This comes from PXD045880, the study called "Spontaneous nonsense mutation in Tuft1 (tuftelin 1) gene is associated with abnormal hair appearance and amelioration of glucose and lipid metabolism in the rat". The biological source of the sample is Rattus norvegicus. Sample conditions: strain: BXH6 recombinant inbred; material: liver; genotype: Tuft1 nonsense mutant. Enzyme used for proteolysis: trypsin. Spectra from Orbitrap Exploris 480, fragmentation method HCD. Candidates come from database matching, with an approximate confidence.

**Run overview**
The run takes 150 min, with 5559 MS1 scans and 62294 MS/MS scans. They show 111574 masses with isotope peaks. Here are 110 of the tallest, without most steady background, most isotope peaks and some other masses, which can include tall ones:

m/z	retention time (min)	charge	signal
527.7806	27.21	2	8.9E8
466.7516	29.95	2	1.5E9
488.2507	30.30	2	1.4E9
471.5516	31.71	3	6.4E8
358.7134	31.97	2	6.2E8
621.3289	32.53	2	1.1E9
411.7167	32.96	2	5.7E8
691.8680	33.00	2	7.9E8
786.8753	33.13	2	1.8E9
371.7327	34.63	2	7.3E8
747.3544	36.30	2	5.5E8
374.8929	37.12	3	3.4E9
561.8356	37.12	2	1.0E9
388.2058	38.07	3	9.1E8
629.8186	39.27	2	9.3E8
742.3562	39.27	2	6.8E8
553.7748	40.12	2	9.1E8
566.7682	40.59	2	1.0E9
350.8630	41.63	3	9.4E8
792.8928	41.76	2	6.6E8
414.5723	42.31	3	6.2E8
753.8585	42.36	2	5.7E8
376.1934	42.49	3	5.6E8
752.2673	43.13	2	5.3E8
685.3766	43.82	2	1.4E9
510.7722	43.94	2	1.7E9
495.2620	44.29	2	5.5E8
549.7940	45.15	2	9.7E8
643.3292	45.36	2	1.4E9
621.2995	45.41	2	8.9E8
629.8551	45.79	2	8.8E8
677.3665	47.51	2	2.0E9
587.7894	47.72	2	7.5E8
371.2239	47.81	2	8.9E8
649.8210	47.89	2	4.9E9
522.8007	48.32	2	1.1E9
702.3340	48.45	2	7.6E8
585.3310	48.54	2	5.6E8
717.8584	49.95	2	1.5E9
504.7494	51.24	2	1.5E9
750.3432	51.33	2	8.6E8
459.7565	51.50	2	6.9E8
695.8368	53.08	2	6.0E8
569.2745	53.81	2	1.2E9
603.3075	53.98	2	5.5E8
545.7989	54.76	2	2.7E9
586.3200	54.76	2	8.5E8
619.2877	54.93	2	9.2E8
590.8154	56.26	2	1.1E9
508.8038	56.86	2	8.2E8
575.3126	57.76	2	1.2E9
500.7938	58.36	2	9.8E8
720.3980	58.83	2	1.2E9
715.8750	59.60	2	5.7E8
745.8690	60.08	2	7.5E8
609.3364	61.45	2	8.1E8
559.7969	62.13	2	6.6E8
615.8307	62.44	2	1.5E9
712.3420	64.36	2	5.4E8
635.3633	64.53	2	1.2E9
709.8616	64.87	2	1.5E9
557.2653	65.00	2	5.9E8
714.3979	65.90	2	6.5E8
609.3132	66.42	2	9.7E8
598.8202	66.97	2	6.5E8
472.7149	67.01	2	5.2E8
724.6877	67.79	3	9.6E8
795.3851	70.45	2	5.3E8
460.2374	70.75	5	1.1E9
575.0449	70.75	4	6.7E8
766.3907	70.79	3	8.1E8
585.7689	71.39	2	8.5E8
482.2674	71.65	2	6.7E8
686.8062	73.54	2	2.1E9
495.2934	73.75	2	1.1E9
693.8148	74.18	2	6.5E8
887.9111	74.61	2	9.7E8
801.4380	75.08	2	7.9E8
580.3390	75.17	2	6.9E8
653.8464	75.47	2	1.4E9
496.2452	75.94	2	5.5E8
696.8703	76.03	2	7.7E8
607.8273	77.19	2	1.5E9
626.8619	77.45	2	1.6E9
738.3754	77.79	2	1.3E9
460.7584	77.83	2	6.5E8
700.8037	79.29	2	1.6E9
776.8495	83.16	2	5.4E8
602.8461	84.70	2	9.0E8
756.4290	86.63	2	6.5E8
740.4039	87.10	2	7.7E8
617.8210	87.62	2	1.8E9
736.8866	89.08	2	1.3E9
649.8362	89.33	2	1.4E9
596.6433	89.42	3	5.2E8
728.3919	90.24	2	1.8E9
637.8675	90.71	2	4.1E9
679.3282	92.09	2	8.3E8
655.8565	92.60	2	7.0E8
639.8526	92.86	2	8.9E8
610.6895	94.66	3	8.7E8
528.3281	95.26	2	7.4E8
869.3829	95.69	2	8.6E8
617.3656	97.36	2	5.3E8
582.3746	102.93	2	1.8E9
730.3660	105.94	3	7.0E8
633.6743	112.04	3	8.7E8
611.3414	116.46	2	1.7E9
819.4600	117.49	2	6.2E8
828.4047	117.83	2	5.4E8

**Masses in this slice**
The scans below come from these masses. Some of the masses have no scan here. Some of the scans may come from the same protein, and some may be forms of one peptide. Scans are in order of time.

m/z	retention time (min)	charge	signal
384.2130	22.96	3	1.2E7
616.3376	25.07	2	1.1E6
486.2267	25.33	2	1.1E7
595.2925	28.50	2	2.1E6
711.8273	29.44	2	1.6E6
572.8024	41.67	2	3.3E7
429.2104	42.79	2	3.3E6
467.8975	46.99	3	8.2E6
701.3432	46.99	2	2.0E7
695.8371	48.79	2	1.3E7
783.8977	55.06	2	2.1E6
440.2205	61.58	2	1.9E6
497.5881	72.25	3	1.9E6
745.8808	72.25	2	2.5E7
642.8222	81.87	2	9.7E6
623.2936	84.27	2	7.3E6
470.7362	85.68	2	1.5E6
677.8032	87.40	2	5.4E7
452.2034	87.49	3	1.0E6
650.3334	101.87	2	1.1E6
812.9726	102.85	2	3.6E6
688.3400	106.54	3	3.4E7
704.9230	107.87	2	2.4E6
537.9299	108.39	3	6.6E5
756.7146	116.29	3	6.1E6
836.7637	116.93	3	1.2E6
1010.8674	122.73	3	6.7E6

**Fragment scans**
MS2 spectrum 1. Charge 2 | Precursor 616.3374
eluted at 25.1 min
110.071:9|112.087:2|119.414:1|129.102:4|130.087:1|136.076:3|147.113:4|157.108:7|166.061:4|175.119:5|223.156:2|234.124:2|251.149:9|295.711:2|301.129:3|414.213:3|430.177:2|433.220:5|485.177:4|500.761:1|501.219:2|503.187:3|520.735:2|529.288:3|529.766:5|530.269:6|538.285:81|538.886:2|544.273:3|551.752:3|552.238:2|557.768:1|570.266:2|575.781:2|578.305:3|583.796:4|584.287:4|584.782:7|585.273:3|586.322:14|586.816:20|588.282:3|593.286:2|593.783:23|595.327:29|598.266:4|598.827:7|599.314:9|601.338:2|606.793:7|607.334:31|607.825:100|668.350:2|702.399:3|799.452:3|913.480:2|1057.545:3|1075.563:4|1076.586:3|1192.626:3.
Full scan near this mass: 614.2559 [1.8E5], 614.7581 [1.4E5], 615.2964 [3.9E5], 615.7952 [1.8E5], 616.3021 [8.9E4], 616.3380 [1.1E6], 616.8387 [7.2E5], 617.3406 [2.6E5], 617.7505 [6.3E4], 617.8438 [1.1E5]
Putative peptide: RFELRPGSGGR (confidence 95%)
From: 5-oxoprolinase (Oplah, P97608)
Peak labels: imm. R-NH3 (112.087) | y1-H2O (157.108) | y1 (175.119) | b3 (433.220) | b9²⁺ (500.761) | b10²⁺ (529.288) | y10-NH3²⁺ (529.766) | y6 (530.269) | y10²⁺ (538.285) | precursor-H2O²⁺ (607.334) | precursor-NH3²⁺ (607.825) | y7-H2O (668.350) | b5 (702.399) | b6 (799.452) | b10 (1057.545) | y10 (1075.563)

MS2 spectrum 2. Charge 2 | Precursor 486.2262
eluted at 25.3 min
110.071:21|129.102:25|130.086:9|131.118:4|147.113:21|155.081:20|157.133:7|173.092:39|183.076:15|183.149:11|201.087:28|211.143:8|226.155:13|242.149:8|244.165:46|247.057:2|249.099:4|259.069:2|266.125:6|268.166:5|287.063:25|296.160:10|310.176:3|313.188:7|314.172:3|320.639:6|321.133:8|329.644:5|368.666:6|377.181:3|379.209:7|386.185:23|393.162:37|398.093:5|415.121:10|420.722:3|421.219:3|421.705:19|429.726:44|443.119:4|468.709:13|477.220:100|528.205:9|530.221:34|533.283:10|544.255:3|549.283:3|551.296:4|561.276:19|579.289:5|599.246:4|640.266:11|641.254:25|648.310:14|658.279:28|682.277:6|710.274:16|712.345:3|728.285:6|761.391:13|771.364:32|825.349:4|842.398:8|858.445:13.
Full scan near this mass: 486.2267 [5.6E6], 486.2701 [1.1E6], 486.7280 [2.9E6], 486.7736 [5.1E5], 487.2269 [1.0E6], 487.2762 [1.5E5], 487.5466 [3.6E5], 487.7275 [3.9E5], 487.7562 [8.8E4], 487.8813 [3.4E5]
Putative peptide: EALQHC[Methylthio]PK (confidence 99%)
From: Alanine--glyoxylate aminotransferase (Agxt, P09139)
Peak labels: imm. H (110.071) | y1-H2O (129.102) | y1-NH3 (130.086) | y1 (147.113) | a2 (173.092) | b2-H2O (183.076) | b2 (201.087) | y2-H2O (226.155) | internal LQ (242.149) | y2 (244.165) | internal C[Methylthio]P (247.057) | internal HC[Methylthio]-CO (259.069) | internal QH (266.125) | internal HC[Methylthio] (287.063) | b3-H2O (296.160) | internal ALQ (313.188) | b3 (314.172) | y5-NH3²⁺ (321.133) | y5²⁺ (329.644) | internal LQH (379.209) | y6²⁺ (386.185) | y3 (393.162) | internal QHC[Methylthio] (415.121) | y7²⁺ (421.705) | precursor-H2O²⁺ (477.220) | internal LQHC[Methylthio] (528.205) | y4 (530.221) | a5 (551.296) | b5-H2O (561.276) | b5 (579.289) | y5-NH3 (641.254) | y5 (658.279) | b6-H2O (710.274) | b6 (728.285) | y6 (771.364) | y7 (842.398)

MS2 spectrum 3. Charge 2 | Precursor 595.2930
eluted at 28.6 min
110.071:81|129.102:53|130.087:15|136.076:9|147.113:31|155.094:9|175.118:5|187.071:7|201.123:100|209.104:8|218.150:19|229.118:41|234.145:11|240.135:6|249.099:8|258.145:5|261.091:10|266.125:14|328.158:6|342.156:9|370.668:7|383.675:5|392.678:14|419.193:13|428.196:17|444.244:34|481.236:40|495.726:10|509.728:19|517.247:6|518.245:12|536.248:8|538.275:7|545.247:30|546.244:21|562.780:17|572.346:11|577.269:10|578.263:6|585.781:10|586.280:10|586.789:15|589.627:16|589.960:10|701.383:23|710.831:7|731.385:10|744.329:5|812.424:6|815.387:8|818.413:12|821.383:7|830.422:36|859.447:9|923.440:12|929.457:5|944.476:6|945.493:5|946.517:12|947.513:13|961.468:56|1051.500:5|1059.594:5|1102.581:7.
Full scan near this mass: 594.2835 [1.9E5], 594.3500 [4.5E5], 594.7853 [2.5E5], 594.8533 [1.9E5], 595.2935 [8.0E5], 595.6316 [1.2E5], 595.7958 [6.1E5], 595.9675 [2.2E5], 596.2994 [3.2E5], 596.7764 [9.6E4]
Putative peptide: DIMEEKPEAK (confidence 99%)
From: Cytochrome c oxidase assembly protein COX19 (Cox19, D3ZIS5)
Peak labels: y1-H2O (129.102) | y1-NH3 (130.087) | y1 (147.113) | a2 (201.123) | y2 (218.150) | b2 (229.118) | internal EK-H2O (240.135) | internal EK (258.145) | internal ME (261.091) | y4 (444.244) | y8²⁺ (481.236) | y5 (572.346) | y6 (701.383) | y7 (830.422) | y8 (961.468)

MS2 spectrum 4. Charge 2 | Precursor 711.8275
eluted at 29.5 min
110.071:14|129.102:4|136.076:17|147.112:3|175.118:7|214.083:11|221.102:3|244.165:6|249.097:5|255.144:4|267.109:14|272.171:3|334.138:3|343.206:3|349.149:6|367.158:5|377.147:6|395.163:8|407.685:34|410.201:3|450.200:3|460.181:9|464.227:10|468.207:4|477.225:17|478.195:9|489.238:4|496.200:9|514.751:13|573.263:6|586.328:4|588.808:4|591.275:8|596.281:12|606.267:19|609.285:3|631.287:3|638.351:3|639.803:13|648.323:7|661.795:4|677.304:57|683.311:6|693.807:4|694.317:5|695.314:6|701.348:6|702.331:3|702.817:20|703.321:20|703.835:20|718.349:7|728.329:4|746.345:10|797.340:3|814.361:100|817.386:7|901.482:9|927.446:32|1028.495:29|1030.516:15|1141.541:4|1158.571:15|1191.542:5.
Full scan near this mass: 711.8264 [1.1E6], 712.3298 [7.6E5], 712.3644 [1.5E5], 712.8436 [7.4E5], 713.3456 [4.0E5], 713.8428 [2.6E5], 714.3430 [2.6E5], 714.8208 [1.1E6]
Putative peptide: GSSYTIHAEGNMR (confidence 99%)
From: Acyl-CoA synthetase family member 3 (Acsf3, D3ZUX7)
Peak labels: imm. H (110.071) | imm. Y (136.076) | y1 (175.118) | b3-H2O (214.083) | b4-H2O (377.147) | y7²⁺ (407.685) | y8²⁺ (464.227) | a5 (468.207) | y4 (477.225) | b5-H2O (478.195) | b5 (496.200) | y9²⁺ (514.751) | b6-H2O (591.275) | y10²⁺ (596.281) | y5 (606.267) | b6 (609.285) | y11-NH3²⁺ (631.287) | y11²⁺ (639.803) | y6 (677.304) | y12²⁺ (683.311) | precursor-H2O²⁺ (702.817) | precursor-NH3²⁺ (703.321) | a7 (718.349) | b7-H2O (728.329) | b7 (746.345) | y7-NH3 (797.340) | y7 (814.361) | b8 (817.386) | y8 (927.446) | y9 (1028.495) | y10 (1191.542)

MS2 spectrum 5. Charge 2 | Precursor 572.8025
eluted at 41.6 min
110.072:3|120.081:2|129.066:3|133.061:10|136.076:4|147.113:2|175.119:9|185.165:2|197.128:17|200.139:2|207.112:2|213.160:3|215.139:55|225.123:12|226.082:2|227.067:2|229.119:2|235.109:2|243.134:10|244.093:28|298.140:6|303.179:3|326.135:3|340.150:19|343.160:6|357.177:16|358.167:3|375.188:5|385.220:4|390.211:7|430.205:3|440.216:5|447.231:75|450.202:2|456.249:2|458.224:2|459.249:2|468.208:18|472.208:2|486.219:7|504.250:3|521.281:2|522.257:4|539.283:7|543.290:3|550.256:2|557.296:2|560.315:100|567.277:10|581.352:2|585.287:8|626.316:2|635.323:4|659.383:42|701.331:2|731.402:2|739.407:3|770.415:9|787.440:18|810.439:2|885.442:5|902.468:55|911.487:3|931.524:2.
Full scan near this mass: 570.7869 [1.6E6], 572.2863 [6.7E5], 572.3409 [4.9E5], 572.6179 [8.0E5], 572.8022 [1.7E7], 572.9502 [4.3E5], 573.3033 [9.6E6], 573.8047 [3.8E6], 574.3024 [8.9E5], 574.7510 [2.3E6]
Putative peptide: EIDQVIGSQR (confidence 99%)
From: Cytochrome P450 2B3 (Cyp2b3, P13107)
Peak labels: y1 (175.119) | internal VI-CO (185.165) | internal VI (213.160) | a2 (215.139) | b2-H2O (225.123) | internal ID (229.119) | b2 (243.134) | internal DQ (244.093) | y2 (303.179) | b3-H2O (340.150) | internal DQV (343.160) | internal IDQ (357.177) | y7-H2O²⁺ (385.220) | y3 (390.211) | y4-NH3 (430.205) | y4 (447.231) | a4 (458.224) | b4-H2O (468.208) | b4 (486.219) | y5-NH3 (543.290) | a5 (557.296) | y5 (560.315) | b5-H2O (567.277) | b5 (585.287) | y6 (659.383) | y7-NH3 (770.415) | y7 (787.440) | y8-NH3 (885.442) | y8 (902.468)

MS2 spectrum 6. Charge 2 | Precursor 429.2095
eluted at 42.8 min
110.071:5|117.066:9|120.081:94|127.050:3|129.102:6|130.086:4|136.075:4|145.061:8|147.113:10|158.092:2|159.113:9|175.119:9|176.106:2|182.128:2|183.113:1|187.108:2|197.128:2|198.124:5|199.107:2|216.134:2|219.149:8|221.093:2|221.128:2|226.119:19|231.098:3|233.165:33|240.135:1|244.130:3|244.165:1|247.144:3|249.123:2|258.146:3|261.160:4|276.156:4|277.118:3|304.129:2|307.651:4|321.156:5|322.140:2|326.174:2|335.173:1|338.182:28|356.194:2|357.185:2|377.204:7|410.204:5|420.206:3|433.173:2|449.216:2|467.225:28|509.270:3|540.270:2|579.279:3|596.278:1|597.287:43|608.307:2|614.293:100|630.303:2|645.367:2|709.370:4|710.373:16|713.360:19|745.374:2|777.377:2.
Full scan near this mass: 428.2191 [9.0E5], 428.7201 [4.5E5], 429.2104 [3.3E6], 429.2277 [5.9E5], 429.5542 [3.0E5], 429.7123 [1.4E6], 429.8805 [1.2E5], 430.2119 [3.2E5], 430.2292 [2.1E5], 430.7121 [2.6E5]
Putative peptide: GSVFEYR (confidence 90%)
From: 5-oxoprolinase (Oplah, P97608)
Peak labels: a2 (117.066) | imm. F (120.081) | b2-H2O (127.050) | imm. Y (136.075) | b2 (145.061) | y1-NH3 (158.092) | internal SV-CO (159.113) | y1 (175.119) | internal SV (187.108) | a3 (216.134) | internal VF-CO (219.149) | b3-H2O (226.119) | b3 (244.130) | internal VF (247.144) | internal FE-CO (249.123) | internal FE (277.118) | y4²⁺ (307.651) | y2-NH3 (321.156) | y2 (338.182) | y5²⁺ (357.185) | precursor-H2O²⁺ (420.206) | y3-H2O (449.216) | y3 (467.225) | y4-H2O (596.278) | y4 (614.293) | y5 (713.360)
Another precursor seems to contribute: FLGYTEK/2 at m/z 429.22, with y1 (147.113) | b2 (261.160) | y2 (276.156) | y3 (377.204) | y4 (540.270) | y5 (597.287) | y6 (710.373)

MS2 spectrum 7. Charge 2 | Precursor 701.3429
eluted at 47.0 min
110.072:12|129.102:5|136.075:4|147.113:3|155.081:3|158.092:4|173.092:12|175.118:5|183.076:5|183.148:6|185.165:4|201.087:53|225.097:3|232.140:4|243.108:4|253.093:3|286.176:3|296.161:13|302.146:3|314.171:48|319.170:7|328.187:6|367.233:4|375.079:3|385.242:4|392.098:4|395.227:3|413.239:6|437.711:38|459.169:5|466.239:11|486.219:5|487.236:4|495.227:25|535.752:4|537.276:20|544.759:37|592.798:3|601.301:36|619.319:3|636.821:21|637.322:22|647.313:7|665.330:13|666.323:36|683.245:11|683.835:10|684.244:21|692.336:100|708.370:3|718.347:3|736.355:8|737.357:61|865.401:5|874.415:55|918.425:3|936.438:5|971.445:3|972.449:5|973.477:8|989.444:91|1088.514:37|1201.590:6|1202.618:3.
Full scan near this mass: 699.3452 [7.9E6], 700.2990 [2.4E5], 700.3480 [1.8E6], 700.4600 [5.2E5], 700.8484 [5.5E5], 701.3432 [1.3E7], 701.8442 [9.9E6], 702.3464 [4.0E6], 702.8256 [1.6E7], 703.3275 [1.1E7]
Putative peptide: EALVDHAEAFSGR (confidence 99%)
From: Cytochrome P450 2B3 (Cyp2b3, P13107)
Peak labels: imm. H (110.072) | y1-NH3 (158.092) | a2 (173.092) | y1 (175.118) | b2-H2O (183.076) | b2 (201.087) | internal DH-CO (225.097) | y2 (232.140) | internal DH (253.093) | a3 (286.176) | b3-H2O (296.161) | y3-NH3 (302.146) | b3 (314.171) | y3 (319.170) | internal LVD (328.187) | a4 (385.242) | b4-H2O (395.227) | b4 (413.239) | y8²⁺ (437.711) | y4 (466.239) | y9-H2O²⁺ (486.219) | y9²⁺ (495.227) | y10-H2O²⁺ (535.752) | y5 (537.276) | y10²⁺ (544.759) | y11²⁺ (601.301) | y12²⁺ (636.821) | y12²⁺ M+1 (637.322) | b6-H2O (647.313) | b6 (665.330) | y6 (666.323) | precursor-H2O²⁺ (692.336) | a7 (708.370) | b7-H2O (718.347) | b7 (736.355) | y7 (737.357) | b8 (865.401) | y8 (874.415) | b9-H2O (918.425) | b9 (936.438) | y9 (989.444) | y10 (1088.514) | y11 (1201.590)

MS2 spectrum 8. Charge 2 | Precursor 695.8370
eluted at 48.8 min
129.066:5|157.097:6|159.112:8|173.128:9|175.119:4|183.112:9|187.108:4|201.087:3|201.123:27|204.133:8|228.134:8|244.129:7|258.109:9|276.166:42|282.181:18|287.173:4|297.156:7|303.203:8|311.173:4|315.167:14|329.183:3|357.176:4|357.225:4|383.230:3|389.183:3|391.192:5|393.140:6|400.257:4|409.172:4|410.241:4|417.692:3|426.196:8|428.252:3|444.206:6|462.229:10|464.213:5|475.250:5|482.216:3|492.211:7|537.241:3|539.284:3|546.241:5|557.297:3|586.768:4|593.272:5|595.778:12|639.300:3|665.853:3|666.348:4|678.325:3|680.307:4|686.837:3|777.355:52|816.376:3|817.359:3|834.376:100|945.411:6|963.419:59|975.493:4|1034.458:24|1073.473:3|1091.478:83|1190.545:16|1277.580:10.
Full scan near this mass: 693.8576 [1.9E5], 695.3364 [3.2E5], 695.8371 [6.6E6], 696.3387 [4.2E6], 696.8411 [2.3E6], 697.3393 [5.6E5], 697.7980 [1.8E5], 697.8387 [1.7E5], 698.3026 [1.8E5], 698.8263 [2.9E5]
Putative peptide: ISVGAEGPSMADTR (confidence 99%)
From: 5-oxoprolinase (Oplah, P97608)
Peak labels: internal GA (129.066) | internal VG (157.097) | internal SV-CO (159.112) | a2 (173.128) | y1 (175.119) | b2-H2O (183.112) | internal SV (187.108) | internal AE (201.087) | b2 (201.123) | internal VGA (228.134) | internal SVG (244.129) | internal GAE (258.109) | y2 (276.166) | b3-H2O (282.181) | internal SVGA (315.167) | internal VGAE (357.176) | y7²⁺ (389.183) | y3 (391.192) | a5 (400.257) | b5-H2O (410.241) | y8²⁺ (417.692) | b5 (428.252) | y4 (462.229) | y9²⁺ (482.216) | y11-H2O²⁺ (537.241) | b6-H2O (539.284) | y11²⁺ (546.241) | b6 (557.297) | y12-H2O²⁺ (586.768) | y5 (593.272) | y12²⁺ (595.778) | y13²⁺ (639.300) | y6 (680.307) | precursor-H2O²⁺ (686.837) | y7 (777.355) | y8-H2O (816.376) | y8-NH3 (817.359) | y8 (834.376) | y9-H2O (945.411) | y9 (963.419) | y10 (1034.458) | y11-H2O (1073.473) | y11 (1091.478) | y12 (1190.545) | y13 (1277.580)

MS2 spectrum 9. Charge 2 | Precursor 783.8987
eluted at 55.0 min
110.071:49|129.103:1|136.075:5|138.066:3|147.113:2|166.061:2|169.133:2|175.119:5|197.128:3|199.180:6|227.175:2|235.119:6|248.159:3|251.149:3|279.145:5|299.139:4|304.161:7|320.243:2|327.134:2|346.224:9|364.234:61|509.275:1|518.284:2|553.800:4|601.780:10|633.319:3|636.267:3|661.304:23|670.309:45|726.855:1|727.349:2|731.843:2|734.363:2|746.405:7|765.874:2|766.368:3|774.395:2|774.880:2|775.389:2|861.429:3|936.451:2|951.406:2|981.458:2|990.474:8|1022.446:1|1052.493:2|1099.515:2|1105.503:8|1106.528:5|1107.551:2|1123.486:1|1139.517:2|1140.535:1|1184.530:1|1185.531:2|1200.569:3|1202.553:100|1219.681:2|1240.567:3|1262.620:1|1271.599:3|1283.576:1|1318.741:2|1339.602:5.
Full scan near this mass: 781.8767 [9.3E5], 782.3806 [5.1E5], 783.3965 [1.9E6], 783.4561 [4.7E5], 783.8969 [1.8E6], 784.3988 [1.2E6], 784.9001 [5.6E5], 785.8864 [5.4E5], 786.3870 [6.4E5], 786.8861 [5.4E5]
Putative peptide: LIHPDEDISLEER isolated at M+1 (confidence 90%)
Peak labels: imm. H (110.071) | y1 (175.119) | a2 (199.180) | b2 (227.175) | internal HP (235.119) | internal IH (251.149) | y2 (304.161) | b3-H2O (346.224) | b3 (364.234) | y10²⁺ (601.780) | y5 (633.319) | y11-H2O²⁺ (661.304) | y11²⁺ (670.309) | y12²⁺ (726.855) | y6 (746.405) | precursor-H2O²⁺ (774.395) | precursor-NH3²⁺ (774.880) | y7 (861.429) | y8 (990.474) | y9 (1105.503) | y10-NH3 (1185.531) | y10 (1202.553) | b11 (1262.620) | y11 (1339.602)

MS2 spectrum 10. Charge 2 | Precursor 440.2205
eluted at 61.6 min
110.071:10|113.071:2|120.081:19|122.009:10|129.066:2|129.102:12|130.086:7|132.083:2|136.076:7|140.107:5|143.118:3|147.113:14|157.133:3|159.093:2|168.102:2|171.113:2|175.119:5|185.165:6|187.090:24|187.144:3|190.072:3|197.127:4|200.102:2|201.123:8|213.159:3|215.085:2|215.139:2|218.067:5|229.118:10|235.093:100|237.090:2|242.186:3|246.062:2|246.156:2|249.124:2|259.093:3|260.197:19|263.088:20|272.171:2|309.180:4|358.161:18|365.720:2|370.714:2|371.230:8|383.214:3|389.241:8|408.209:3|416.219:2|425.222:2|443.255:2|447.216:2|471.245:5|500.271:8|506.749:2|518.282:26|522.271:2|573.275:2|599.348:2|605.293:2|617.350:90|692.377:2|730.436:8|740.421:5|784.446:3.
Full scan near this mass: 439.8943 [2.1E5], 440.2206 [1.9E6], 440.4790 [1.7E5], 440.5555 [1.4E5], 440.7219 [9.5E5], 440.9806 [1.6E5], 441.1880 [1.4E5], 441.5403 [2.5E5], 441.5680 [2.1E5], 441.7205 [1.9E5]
Putative peptide: C[Methylthio]LVEELK (confidence 99%)
From: Cytochrome P450 2B3 (Cyp2b3, P13107) (or a close relative)
Peak labels: a1 (122.009) | y1-H2O (129.102) | y1-NH3 (130.086) | y1 (147.113) | internal LV-CO (185.165) | internal VE-CO (201.123) | internal LV (213.159) | internal VE (229.118) | a2 (235.093) | y2-H2O (242.186) | internal EE (259.093) | y2 (260.197) | b2 (263.088) | y5²⁺ (309.180) | internal VEE (358.161) | y6²⁺ (365.720) | y3-H2O (371.230) | y3 (389.241) | internal LVEE (471.245) | y4-H2O (500.271) | y4 (518.282) | y5 (617.350) | y6 (730.436)

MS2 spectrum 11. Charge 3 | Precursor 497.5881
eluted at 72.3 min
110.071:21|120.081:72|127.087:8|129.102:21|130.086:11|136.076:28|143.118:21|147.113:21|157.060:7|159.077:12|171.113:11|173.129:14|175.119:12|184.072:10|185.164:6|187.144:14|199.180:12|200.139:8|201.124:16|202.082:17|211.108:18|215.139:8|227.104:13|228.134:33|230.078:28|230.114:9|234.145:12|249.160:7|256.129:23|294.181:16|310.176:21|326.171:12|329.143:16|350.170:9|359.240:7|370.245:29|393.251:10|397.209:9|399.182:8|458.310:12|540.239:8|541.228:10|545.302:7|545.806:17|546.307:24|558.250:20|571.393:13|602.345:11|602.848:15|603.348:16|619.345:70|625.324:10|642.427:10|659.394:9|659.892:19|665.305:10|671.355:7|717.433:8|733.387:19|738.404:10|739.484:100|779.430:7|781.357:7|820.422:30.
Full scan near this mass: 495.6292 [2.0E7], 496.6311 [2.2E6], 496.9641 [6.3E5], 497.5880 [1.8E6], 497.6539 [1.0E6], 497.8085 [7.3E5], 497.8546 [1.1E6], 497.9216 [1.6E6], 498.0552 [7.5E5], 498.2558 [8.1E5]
Putative peptide: NDVTGALSNPEVFK (confidence 99%)
From: Ribosyldihydronicotinamide dehydrogenase [quinone] (Nqo2, Q6AY80)
Peak labels: imm. F (120.081) | y1-H2O (129.102) | y1-NH3 (130.086) | y1 (147.113) | a2 (202.082) | b2 (230.078) | internal TGA (230.114) | y2 (294.181) | y5²⁺ (310.176) | internal PEV (326.171) | b3 (329.143) | y3 (393.251) | b6-H2O (540.239) | b6-NH3 (541.228) | b6 (558.250) | y5 (619.345) | y6 (733.387) | y7 (820.422)

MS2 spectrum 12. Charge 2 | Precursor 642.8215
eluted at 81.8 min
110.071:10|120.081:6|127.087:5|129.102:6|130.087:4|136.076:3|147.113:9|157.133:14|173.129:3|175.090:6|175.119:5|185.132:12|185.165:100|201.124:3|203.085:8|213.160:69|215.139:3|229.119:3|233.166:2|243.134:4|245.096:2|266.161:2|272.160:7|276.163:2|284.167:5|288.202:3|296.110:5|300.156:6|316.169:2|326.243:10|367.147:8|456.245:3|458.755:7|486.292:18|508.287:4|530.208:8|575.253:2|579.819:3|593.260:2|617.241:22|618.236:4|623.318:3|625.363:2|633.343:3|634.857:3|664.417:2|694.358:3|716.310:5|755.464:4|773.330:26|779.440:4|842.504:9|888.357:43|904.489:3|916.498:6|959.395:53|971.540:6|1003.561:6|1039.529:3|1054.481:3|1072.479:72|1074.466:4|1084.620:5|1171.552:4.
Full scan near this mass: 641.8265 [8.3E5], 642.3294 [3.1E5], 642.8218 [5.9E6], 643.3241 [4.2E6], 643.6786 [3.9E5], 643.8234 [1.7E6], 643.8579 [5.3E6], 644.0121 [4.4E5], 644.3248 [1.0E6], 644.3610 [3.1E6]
Putative peptide: LVLADGVSYAC[Methylthio]K (confidence 99%)
From: Aminopeptidase-like 1 (Npepl1, A0A8I5Y6D5)
Peak labels: y1-H2O (129.102) | y1-NH3 (130.087) | imm. Y (136.076) | y1 (147.113) | a2 (185.165) | b2 (213.160) | y2 (296.110) | internal LAD (300.156) | b3 (326.243) | y3 (367.147) | y4 (530.208) | y5 (617.241) | y6 (716.310) | y7 (773.330) | y8 (888.357) | y9 (959.395) | y10 (1072.479) | y11 (1171.552)

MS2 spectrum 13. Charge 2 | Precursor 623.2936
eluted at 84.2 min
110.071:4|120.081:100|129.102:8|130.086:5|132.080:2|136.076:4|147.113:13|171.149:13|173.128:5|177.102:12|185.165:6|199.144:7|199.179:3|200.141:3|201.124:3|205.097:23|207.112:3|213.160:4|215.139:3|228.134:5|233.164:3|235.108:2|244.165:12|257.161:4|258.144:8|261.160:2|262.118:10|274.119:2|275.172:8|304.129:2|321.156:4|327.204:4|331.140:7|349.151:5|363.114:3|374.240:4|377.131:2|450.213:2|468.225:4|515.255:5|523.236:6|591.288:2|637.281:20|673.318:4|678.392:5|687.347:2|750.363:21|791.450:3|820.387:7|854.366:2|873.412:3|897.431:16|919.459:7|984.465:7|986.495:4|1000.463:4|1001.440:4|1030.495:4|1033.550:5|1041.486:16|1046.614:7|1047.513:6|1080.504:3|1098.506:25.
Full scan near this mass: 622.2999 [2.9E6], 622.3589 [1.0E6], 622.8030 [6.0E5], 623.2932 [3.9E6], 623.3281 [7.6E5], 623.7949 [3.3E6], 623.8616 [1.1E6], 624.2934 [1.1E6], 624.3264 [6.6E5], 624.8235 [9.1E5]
Putative peptide: FGGSFLNC[Methylthio]VQK (confidence 99%)
From: Queuosine 5'-phosphate N-glycosylase/hydrolase (Qng1, A6KAK3)
Peak labels: imm. F (120.081) | y1-H2O (129.102) | y1-NH3 (130.086) | y1 (147.113) | a2 (177.102) | internal LN-CO (200.141) | b2 (205.097) | internal SF-CO (207.112) | internal LN (228.134) | internal FL-CO (233.164) | internal SF (235.108) | y2-H2O (257.161) | y2-NH3 (258.144) | internal FL (261.160) | b3 (262.118) | y2 (275.172) | a4 (321.156) | b4-H2O (331.140) | b4 (349.151) | internal NC[Methylthio]V (363.114) | y3 (374.240) | internal LNC[Methylthio] (377.131) | y4 (523.236) | b6-H2O (591.288) | y5 (637.281) | y6 (750.363) | y7 (897.431) | y8 (984.465) | y9 (1041.486) | y10-H2O (1080.504) | y10 (1098.506)

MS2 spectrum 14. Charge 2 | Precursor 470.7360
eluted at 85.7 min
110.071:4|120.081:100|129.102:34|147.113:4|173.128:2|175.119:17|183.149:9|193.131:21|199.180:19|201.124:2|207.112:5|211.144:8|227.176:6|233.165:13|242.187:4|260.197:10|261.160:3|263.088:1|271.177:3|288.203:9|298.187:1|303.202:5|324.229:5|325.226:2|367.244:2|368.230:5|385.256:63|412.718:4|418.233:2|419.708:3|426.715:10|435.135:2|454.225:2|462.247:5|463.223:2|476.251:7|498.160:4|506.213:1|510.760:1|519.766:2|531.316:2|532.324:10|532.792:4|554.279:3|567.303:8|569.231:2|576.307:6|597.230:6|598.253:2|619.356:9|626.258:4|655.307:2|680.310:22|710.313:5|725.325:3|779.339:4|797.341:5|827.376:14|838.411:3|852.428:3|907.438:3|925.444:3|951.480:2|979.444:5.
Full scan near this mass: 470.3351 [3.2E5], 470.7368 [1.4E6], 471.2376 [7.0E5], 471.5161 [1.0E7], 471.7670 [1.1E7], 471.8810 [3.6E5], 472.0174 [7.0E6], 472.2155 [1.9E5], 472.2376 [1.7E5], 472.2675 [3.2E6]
Putative peptide: IFC[Methylthio]LDGVK (confidence 99%)
From: Nicotinamide N-methyltransferase (Nnmt, A0ABK0M0V0)
Peak labels: imm. F (120.081) | y1-H2O (129.102) | y1 (147.113) | a2 (233.165) | b2 (261.160) | y3 (303.202) | y4 (418.233) | internal C[Methylthio]LDG (435.135) | y5 (531.316) | y6 (680.310) | y7 (827.376)

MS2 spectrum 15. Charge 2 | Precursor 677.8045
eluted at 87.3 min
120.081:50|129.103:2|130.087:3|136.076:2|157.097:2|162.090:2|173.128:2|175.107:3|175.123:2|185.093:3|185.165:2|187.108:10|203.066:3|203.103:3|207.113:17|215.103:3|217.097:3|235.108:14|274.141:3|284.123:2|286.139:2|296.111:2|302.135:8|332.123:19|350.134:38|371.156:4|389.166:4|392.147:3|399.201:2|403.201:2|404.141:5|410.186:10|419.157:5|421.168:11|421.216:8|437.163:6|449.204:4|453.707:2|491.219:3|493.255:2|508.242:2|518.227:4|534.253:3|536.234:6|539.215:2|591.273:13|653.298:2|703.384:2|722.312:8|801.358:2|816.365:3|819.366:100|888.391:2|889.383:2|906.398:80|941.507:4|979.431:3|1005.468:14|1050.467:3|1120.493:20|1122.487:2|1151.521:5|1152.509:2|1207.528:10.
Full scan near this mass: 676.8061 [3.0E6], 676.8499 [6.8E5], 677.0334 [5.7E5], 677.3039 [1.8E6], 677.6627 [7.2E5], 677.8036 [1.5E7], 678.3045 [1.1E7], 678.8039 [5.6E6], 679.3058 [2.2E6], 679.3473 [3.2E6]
Putative peptide: FSDVSPMGLPC[Methylthio]R (confidence 99%)
From: Cytochrome P450 2B3 (Cyp2b3, P13107)
Peak labels: imm. F (120.081) | internal SP-CO (157.097) | internal SP (185.093) | internal VS (187.108) | internal SD (203.066) | a2 (207.113) | internal DV (215.103) | b2-H2O (217.097) | b2 (235.108) | internal SDV-H2O (284.123) | internal SDV (302.135) | b3-H2O (332.123) | b3 (350.134) | internal SDVS (389.166) | y3-NH3 (404.141) | y7²⁺ (410.186) | y3 (421.168) | b4 (449.204) | y8²⁺ (453.707) | a5 (508.242) | b5-H2O (518.227) | y4 (534.253) | b5 (536.234) | y5 (591.273) | y6 (722.312) | y7 (819.366) | y8-H2O (888.391) | y8 (906.398) | y9 (1005.468) | y10 (1120.493) | y11 (1207.528)

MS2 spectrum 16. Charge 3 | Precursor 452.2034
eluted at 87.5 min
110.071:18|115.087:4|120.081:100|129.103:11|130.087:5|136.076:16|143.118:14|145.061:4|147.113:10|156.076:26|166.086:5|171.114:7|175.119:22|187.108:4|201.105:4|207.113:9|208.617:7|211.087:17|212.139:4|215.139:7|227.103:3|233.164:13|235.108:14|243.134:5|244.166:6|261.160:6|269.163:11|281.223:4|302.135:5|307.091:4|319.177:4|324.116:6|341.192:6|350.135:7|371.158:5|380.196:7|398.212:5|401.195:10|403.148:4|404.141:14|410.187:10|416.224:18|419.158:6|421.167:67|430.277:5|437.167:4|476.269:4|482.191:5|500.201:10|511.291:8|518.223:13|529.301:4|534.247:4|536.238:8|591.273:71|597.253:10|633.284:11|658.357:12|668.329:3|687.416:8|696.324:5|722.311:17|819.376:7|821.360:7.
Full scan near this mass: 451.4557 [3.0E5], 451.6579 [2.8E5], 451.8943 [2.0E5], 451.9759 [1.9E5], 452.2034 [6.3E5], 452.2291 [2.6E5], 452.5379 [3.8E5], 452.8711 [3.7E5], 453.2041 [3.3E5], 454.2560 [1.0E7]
The same neutral mass as scan 15, in a different charge state and at about the same time. The peaks in common include scan 15's b3, b5, y3, y4, y5, y6, y7 and y7²⁺.
Putative peptide: FSDVSPMGLPC[Methylthio]R (confidence 98%)
From: Cytochrome P450 2B3 (Cyp2b3, P13107)
Peak labels: imm. F (120.081) | internal GL-CO (143.118) | internal GL (171.114) | y1 (175.119) | internal VS (187.108) | a2 (207.113) | y3²⁺ (211.087) | b2 (235.108) | internal SDV (302.135) | y2-NH3 (307.091) | y2 (324.116) | b3 (350.135) | y3-NH3 (404.141) | y7²⁺ (410.187) | y3 (421.167) | b5-H2O (518.223) | y4 (534.247) | b5 (536.238) | y5 (591.273) | b6 (633.284) | y6 (722.311) | y7 (819.376) | b8 (821.360)

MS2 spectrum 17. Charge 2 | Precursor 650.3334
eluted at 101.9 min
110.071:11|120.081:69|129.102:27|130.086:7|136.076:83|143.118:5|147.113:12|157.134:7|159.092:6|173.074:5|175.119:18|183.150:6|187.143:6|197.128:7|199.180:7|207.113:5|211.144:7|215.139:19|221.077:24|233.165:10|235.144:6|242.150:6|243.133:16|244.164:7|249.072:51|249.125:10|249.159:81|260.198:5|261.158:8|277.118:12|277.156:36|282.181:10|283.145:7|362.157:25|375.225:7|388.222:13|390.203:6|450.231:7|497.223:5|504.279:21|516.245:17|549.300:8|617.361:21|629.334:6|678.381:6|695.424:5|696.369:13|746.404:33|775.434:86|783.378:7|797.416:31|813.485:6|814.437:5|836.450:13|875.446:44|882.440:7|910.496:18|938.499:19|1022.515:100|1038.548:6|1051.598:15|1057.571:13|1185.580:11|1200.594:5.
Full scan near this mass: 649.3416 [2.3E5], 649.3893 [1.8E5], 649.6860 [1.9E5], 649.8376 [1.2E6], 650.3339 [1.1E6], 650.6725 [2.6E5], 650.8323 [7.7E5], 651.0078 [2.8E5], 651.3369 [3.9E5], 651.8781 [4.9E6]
Putative peptide: VC[Methylthio]LYPGFVDLK (confidence 90%)
From: Alpha-ketoglutarate-dependent dioxygenase alkB homolog 3 (Alkbh3, Q5XIC8)
Peak labels: imm. F (120.081) | y1-H2O (129.102) | y1-NH3 (130.086) | imm. Y (136.076) | y1 (147.113) | a2 (221.077) | b2 (249.072) | y2 (260.198) | b3 (362.157) | y3 (375.225) | y7²⁺ (388.222) | internal PGFVD (516.245) | internal PGFVDL (629.334) | y6 (678.381) | y7 (775.434) | y8 (938.499) | y9 (1051.598) | y10 (1200.594)
Another precursor seems to contribute: LYFEELSLER/2 at m/z 649.84, with y1 (175.119) | b2 (277.156) | y4 (504.279) | y5 (617.361) | y6 (746.404) | y7 (875.446) | y8 (1022.515) | y9 (1185.580)

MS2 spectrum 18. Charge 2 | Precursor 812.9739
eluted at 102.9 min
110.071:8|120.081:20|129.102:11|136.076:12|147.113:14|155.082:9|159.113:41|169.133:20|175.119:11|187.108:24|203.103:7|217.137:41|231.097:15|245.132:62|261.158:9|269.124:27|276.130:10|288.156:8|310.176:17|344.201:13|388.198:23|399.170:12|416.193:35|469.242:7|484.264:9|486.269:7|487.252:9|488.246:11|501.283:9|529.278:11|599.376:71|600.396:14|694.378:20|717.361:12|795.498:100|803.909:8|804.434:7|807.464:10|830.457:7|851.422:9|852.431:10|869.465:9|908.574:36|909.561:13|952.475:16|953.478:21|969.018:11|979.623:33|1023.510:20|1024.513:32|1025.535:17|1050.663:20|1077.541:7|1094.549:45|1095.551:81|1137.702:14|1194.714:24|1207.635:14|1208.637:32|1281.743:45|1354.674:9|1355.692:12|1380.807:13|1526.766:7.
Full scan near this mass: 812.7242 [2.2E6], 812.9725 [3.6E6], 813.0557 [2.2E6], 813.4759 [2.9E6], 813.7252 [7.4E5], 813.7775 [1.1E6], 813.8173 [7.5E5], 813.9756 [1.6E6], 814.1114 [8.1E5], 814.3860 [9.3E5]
Putative peptide: LMVSGSAALPVPLLEK (confidence 99%)
From: Acyl-CoA synthetase family member 3 (Acsf3, D3ZUX7)
Peak labels: y1-H2O (129.102) | y1 (147.113) | a2 (217.137) | b2 (245.132) | b3 (344.201) | y5 (599.376) | b8 (717.361) | y7 (795.498) | b9 (830.457) | y8 (908.574) | y9 (979.623) | y10 (1050.663) | y11 (1137.702) | y12 (1194.714) | y13 (1281.743) | y14 (1380.807)

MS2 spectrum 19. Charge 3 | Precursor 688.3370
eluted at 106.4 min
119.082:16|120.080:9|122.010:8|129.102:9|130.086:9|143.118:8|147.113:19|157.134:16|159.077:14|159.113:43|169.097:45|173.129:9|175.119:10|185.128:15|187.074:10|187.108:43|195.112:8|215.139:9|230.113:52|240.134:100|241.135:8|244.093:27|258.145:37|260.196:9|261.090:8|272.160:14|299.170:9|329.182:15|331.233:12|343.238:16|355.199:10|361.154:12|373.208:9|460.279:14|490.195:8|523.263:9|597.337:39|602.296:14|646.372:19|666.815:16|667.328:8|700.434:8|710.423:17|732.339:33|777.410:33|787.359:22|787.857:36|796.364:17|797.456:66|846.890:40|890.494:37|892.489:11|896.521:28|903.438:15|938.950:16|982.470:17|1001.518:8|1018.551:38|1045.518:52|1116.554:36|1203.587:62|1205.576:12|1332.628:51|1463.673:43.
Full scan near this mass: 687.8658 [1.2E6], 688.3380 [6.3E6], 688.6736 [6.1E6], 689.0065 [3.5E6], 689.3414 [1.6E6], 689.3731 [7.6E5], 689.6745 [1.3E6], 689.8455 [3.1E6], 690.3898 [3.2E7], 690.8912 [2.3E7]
Putative peptide: VSALTQMESAC[Methylthio]VSIHEALK (confidence 99%)
From: Transmembrane emp24 domain-containing protein 7 (Tmed7, D3ZTX0)
Peak labels: y1-H2O (129.102) | y1-NH3 (130.086) | y1 (147.113) | internal AL-CO (157.134) | internal SA (159.077) | a2 (159.113) | b2-H2O (169.097) | internal AL (185.128) | b2 (187.108) | internal LT (215.139) | internal TQ (230.113) | b3-H2O (240.134) | b3 (258.145) | y2 (260.196) | internal ME (261.090) | internal SAL (272.160) | y5²⁺ (299.170) | y3 (331.233) | internal TQM (361.154) | internal SALT (373.208) | y4 (460.279) | internal TQME (490.195) | y9²⁺ (523.263) | y5 (597.337) | y11²⁺ (602.296) | y12²⁺ (666.815) | y6 (710.423) | y13²⁺ (732.339) | y14-H2O²⁺ (787.359) | y14-NH3²⁺ (787.857) | y14²⁺ (796.364) | y7 (797.456) | y15²⁺ (846.890) | y8 (896.521) | y16²⁺ (903.438) | y17²⁺ (938.950) | y18²⁺ (982.470) | y9 (1045.518) | y10 (1116.554) | y11 (1203.587) | y12 (1332.628) | y13 (1463.673)

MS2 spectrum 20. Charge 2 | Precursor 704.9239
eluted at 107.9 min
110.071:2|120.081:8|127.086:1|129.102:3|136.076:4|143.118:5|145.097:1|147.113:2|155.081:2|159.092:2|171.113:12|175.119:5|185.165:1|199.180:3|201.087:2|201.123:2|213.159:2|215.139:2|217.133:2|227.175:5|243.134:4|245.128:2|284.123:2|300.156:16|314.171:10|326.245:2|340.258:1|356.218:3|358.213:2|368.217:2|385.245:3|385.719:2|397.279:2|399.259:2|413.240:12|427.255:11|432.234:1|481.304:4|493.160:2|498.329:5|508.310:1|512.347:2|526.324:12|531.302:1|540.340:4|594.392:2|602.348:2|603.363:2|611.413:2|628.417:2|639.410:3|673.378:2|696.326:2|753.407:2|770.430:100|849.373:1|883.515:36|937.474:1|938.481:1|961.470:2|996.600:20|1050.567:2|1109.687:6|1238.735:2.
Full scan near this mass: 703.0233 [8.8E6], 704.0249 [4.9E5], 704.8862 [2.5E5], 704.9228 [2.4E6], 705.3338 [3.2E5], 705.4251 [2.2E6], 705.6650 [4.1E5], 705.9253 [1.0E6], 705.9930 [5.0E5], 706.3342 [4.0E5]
Putative peptide: VAELLLPAAVAWR (confidence 99%)
From: Queuosine 5'-phosphate N-glycosylase/hydrolase (Qng1, A6KAK3)
Peak labels: a2 (143.118) | imm. W (159.092) | b2 (171.113) | y1 (175.119) | internal LL-CO (199.180) | internal AE (201.087) | internal EL-CO (215.139) | internal LL (227.175) | internal EL (243.134) | b3 (300.156) | internal AEL (314.171) | internal LLL (340.258) | internal ELL (356.218) | a4 (385.245) | y7²⁺ (385.719) | b4 (413.240) | internal AELL (427.255) | y3 (432.234) | a5 (498.329) | b5-H2O (508.310) | b5 (526.324) | y4 (531.302) | a6 (611.413) | b6 (639.410) | y6 (673.378) | y7-NH3 (753.407) | y7 (770.430) | y8 (883.515) | y9 (996.600) | y10 (1109.687) | y11 (1238.735)

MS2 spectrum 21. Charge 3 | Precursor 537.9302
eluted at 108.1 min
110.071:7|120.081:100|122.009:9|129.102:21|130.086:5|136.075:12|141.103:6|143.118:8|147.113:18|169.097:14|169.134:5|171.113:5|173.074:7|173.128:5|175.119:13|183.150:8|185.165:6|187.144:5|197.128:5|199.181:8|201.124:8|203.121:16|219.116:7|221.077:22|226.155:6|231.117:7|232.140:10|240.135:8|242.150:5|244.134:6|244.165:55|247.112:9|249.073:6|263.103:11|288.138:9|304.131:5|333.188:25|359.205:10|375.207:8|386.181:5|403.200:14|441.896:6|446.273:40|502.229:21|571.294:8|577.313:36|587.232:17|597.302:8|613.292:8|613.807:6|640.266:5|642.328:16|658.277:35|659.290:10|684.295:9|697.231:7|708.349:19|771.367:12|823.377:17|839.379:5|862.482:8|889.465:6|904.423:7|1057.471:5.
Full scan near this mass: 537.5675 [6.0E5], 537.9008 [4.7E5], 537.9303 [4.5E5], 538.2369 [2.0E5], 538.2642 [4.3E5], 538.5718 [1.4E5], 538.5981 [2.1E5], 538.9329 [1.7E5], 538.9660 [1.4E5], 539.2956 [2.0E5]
Putative peptide: M[Oxidation]VGVPAAFDMMLTGR (confidence 99%)
From: Trifunctional enzyme subunit alpha, mitochondrial (Hadha, Q64428)
Peak labels: imm. F (120.081) | y1 (175.119) | a2 (219.116) | y2 (232.140) | b3-CH4SO (240.135) | b2 (247.112) | b3 (304.131) | y3 (333.188) | a4 (375.207) | b4 (403.200) | y4 (446.273) | internal PAAFD (502.229) | b6 (571.294) | y5 (577.313) | b7 (642.328) | y6 (708.349) | y7 (823.377) | b9 (904.423)

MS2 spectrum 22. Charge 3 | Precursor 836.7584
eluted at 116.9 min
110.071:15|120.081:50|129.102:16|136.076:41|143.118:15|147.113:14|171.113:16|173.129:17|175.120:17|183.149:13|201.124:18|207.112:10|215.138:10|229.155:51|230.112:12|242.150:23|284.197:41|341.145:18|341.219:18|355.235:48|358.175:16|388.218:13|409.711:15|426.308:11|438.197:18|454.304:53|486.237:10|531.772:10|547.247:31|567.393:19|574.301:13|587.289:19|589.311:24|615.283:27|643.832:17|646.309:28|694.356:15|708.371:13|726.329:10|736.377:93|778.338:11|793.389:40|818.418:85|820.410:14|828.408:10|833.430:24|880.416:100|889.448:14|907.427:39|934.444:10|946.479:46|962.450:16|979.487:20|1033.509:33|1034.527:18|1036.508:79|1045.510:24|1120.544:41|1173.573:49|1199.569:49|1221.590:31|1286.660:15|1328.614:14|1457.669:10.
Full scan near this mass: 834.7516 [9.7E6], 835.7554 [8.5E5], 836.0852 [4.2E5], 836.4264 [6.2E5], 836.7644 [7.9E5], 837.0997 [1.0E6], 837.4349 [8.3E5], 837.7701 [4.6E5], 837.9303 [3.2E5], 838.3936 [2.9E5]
Putative peptide: GIIAVLQPIM[Oxidation]QEYGVSFVNEER (confidence 90%)
From: Cytochrome P450 2B3 (Cyp2b3, P13107)
Peak labels: imm. F (120.081) | imm. Y (136.076) | a2 (143.118) | b2 (171.113) | y1 (175.120) | internal LQ (242.150) | b3 (284.197) | internal VLQ (341.219) | b4 (355.235) | a5 (426.308) | b5 (454.304) | internal QPIM[Oxidation] (486.237) | y4 (547.247) | b6 (567.393) | internal PIM[Oxidation]QE (615.283) | y6 (793.389) | y7 (880.416) | y15²⁺ (907.427) | y8 (979.487) | y9 (1036.508) | y10 (1199.569) | y11 (1328.614)

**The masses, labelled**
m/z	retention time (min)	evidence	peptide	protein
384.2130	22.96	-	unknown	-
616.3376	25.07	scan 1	RFELRPGSGGR	Oplah
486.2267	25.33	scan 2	EALQHC[Methylthio]PK	Agxt
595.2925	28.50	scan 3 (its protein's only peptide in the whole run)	DIMEEKPEAK	Cox19 (rests on one peptide)
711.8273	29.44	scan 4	GSSYTIHAEGNMR	Acsf3
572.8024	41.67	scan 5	EIDQVIGSQR	Cyp2b3
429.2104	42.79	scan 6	GSVFEYR	Oplah
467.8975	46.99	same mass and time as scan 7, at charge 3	EALVDHAEAFSGR	Cyp2b3
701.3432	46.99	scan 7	EALVDHAEAFSGR	Cyp2b3
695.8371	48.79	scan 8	ISVGAEGPSMADTR	Oplah
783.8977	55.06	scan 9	LIHPDEDISLEER isolated at M+1	-
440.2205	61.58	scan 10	C[Methylthio]LVEELK	Cyp2b3 (or a close relative)
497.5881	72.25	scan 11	NDVTGALSNPEVFK	Nqo2
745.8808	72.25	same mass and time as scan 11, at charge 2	NDVTGALSNPEVFK	Nqo2
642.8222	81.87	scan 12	LVLADGVSYAC[Methylthio]K	Npepl1
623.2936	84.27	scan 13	FGGSFLNC[Methylthio]VQK	Qng1
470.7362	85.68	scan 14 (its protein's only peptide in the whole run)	IFC[Methylthio]LDGVK	Nnmt (rests on one peptide)
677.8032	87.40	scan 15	FSDVSPMGLPC[Methylthio]R	Cyp2b3
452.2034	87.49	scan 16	FSDVSPMGLPC[Methylthio]R	Cyp2b3
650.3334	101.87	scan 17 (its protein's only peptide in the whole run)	VC[Methylthio]LYPGFVDLK	Alkbh3 (rests on one peptide)
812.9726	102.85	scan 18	LMVSGSAALPVPLLEK	Acsf3
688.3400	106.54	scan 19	VSALTQMESAC[Methylthio]VSIHEALK	Tmed7
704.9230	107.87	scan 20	VAELLLPAAVAWR	Qng1
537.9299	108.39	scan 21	M[Oxidation]VGVPAAFDMMLTGR	Hadha
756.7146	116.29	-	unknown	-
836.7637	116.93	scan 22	GIIAVLQPIM[Oxidation]QEYGVSFVNEER	Cyp2b3
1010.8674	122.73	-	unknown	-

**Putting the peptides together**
- Scans 1, 6 and 8: 3 peptides of 5-oxoprolinase (Oplah, P97608). These scans cover residues 719-732, 1161-1171 and 1276-1282 of its 1288 residues.
- Scans 4 and 18: 2 peptides of Acyl-CoA synthetase family member 3 (Acsf3, D3ZUX7). These scans cover residues 410-425 and 479-491 of its 666 residues.
- Scans 5, 7, 10, 15, 16 and 22: 5 peptides of Cytochrome P450 2B3 (Cyp2b3, P13107). These scans cover residues 86-120, 152-158, 327-336 and 359-370 of its 491 residues. 1 of the peptides could also come from a close relative.
- Scans 13 and 20: 2 peptides of Queuosine 5'-phosphate N-glycosylase/hydrolase (Qng1, A6KAK3). These scans cover residues 33-45 and 163-173 of its 341 residues.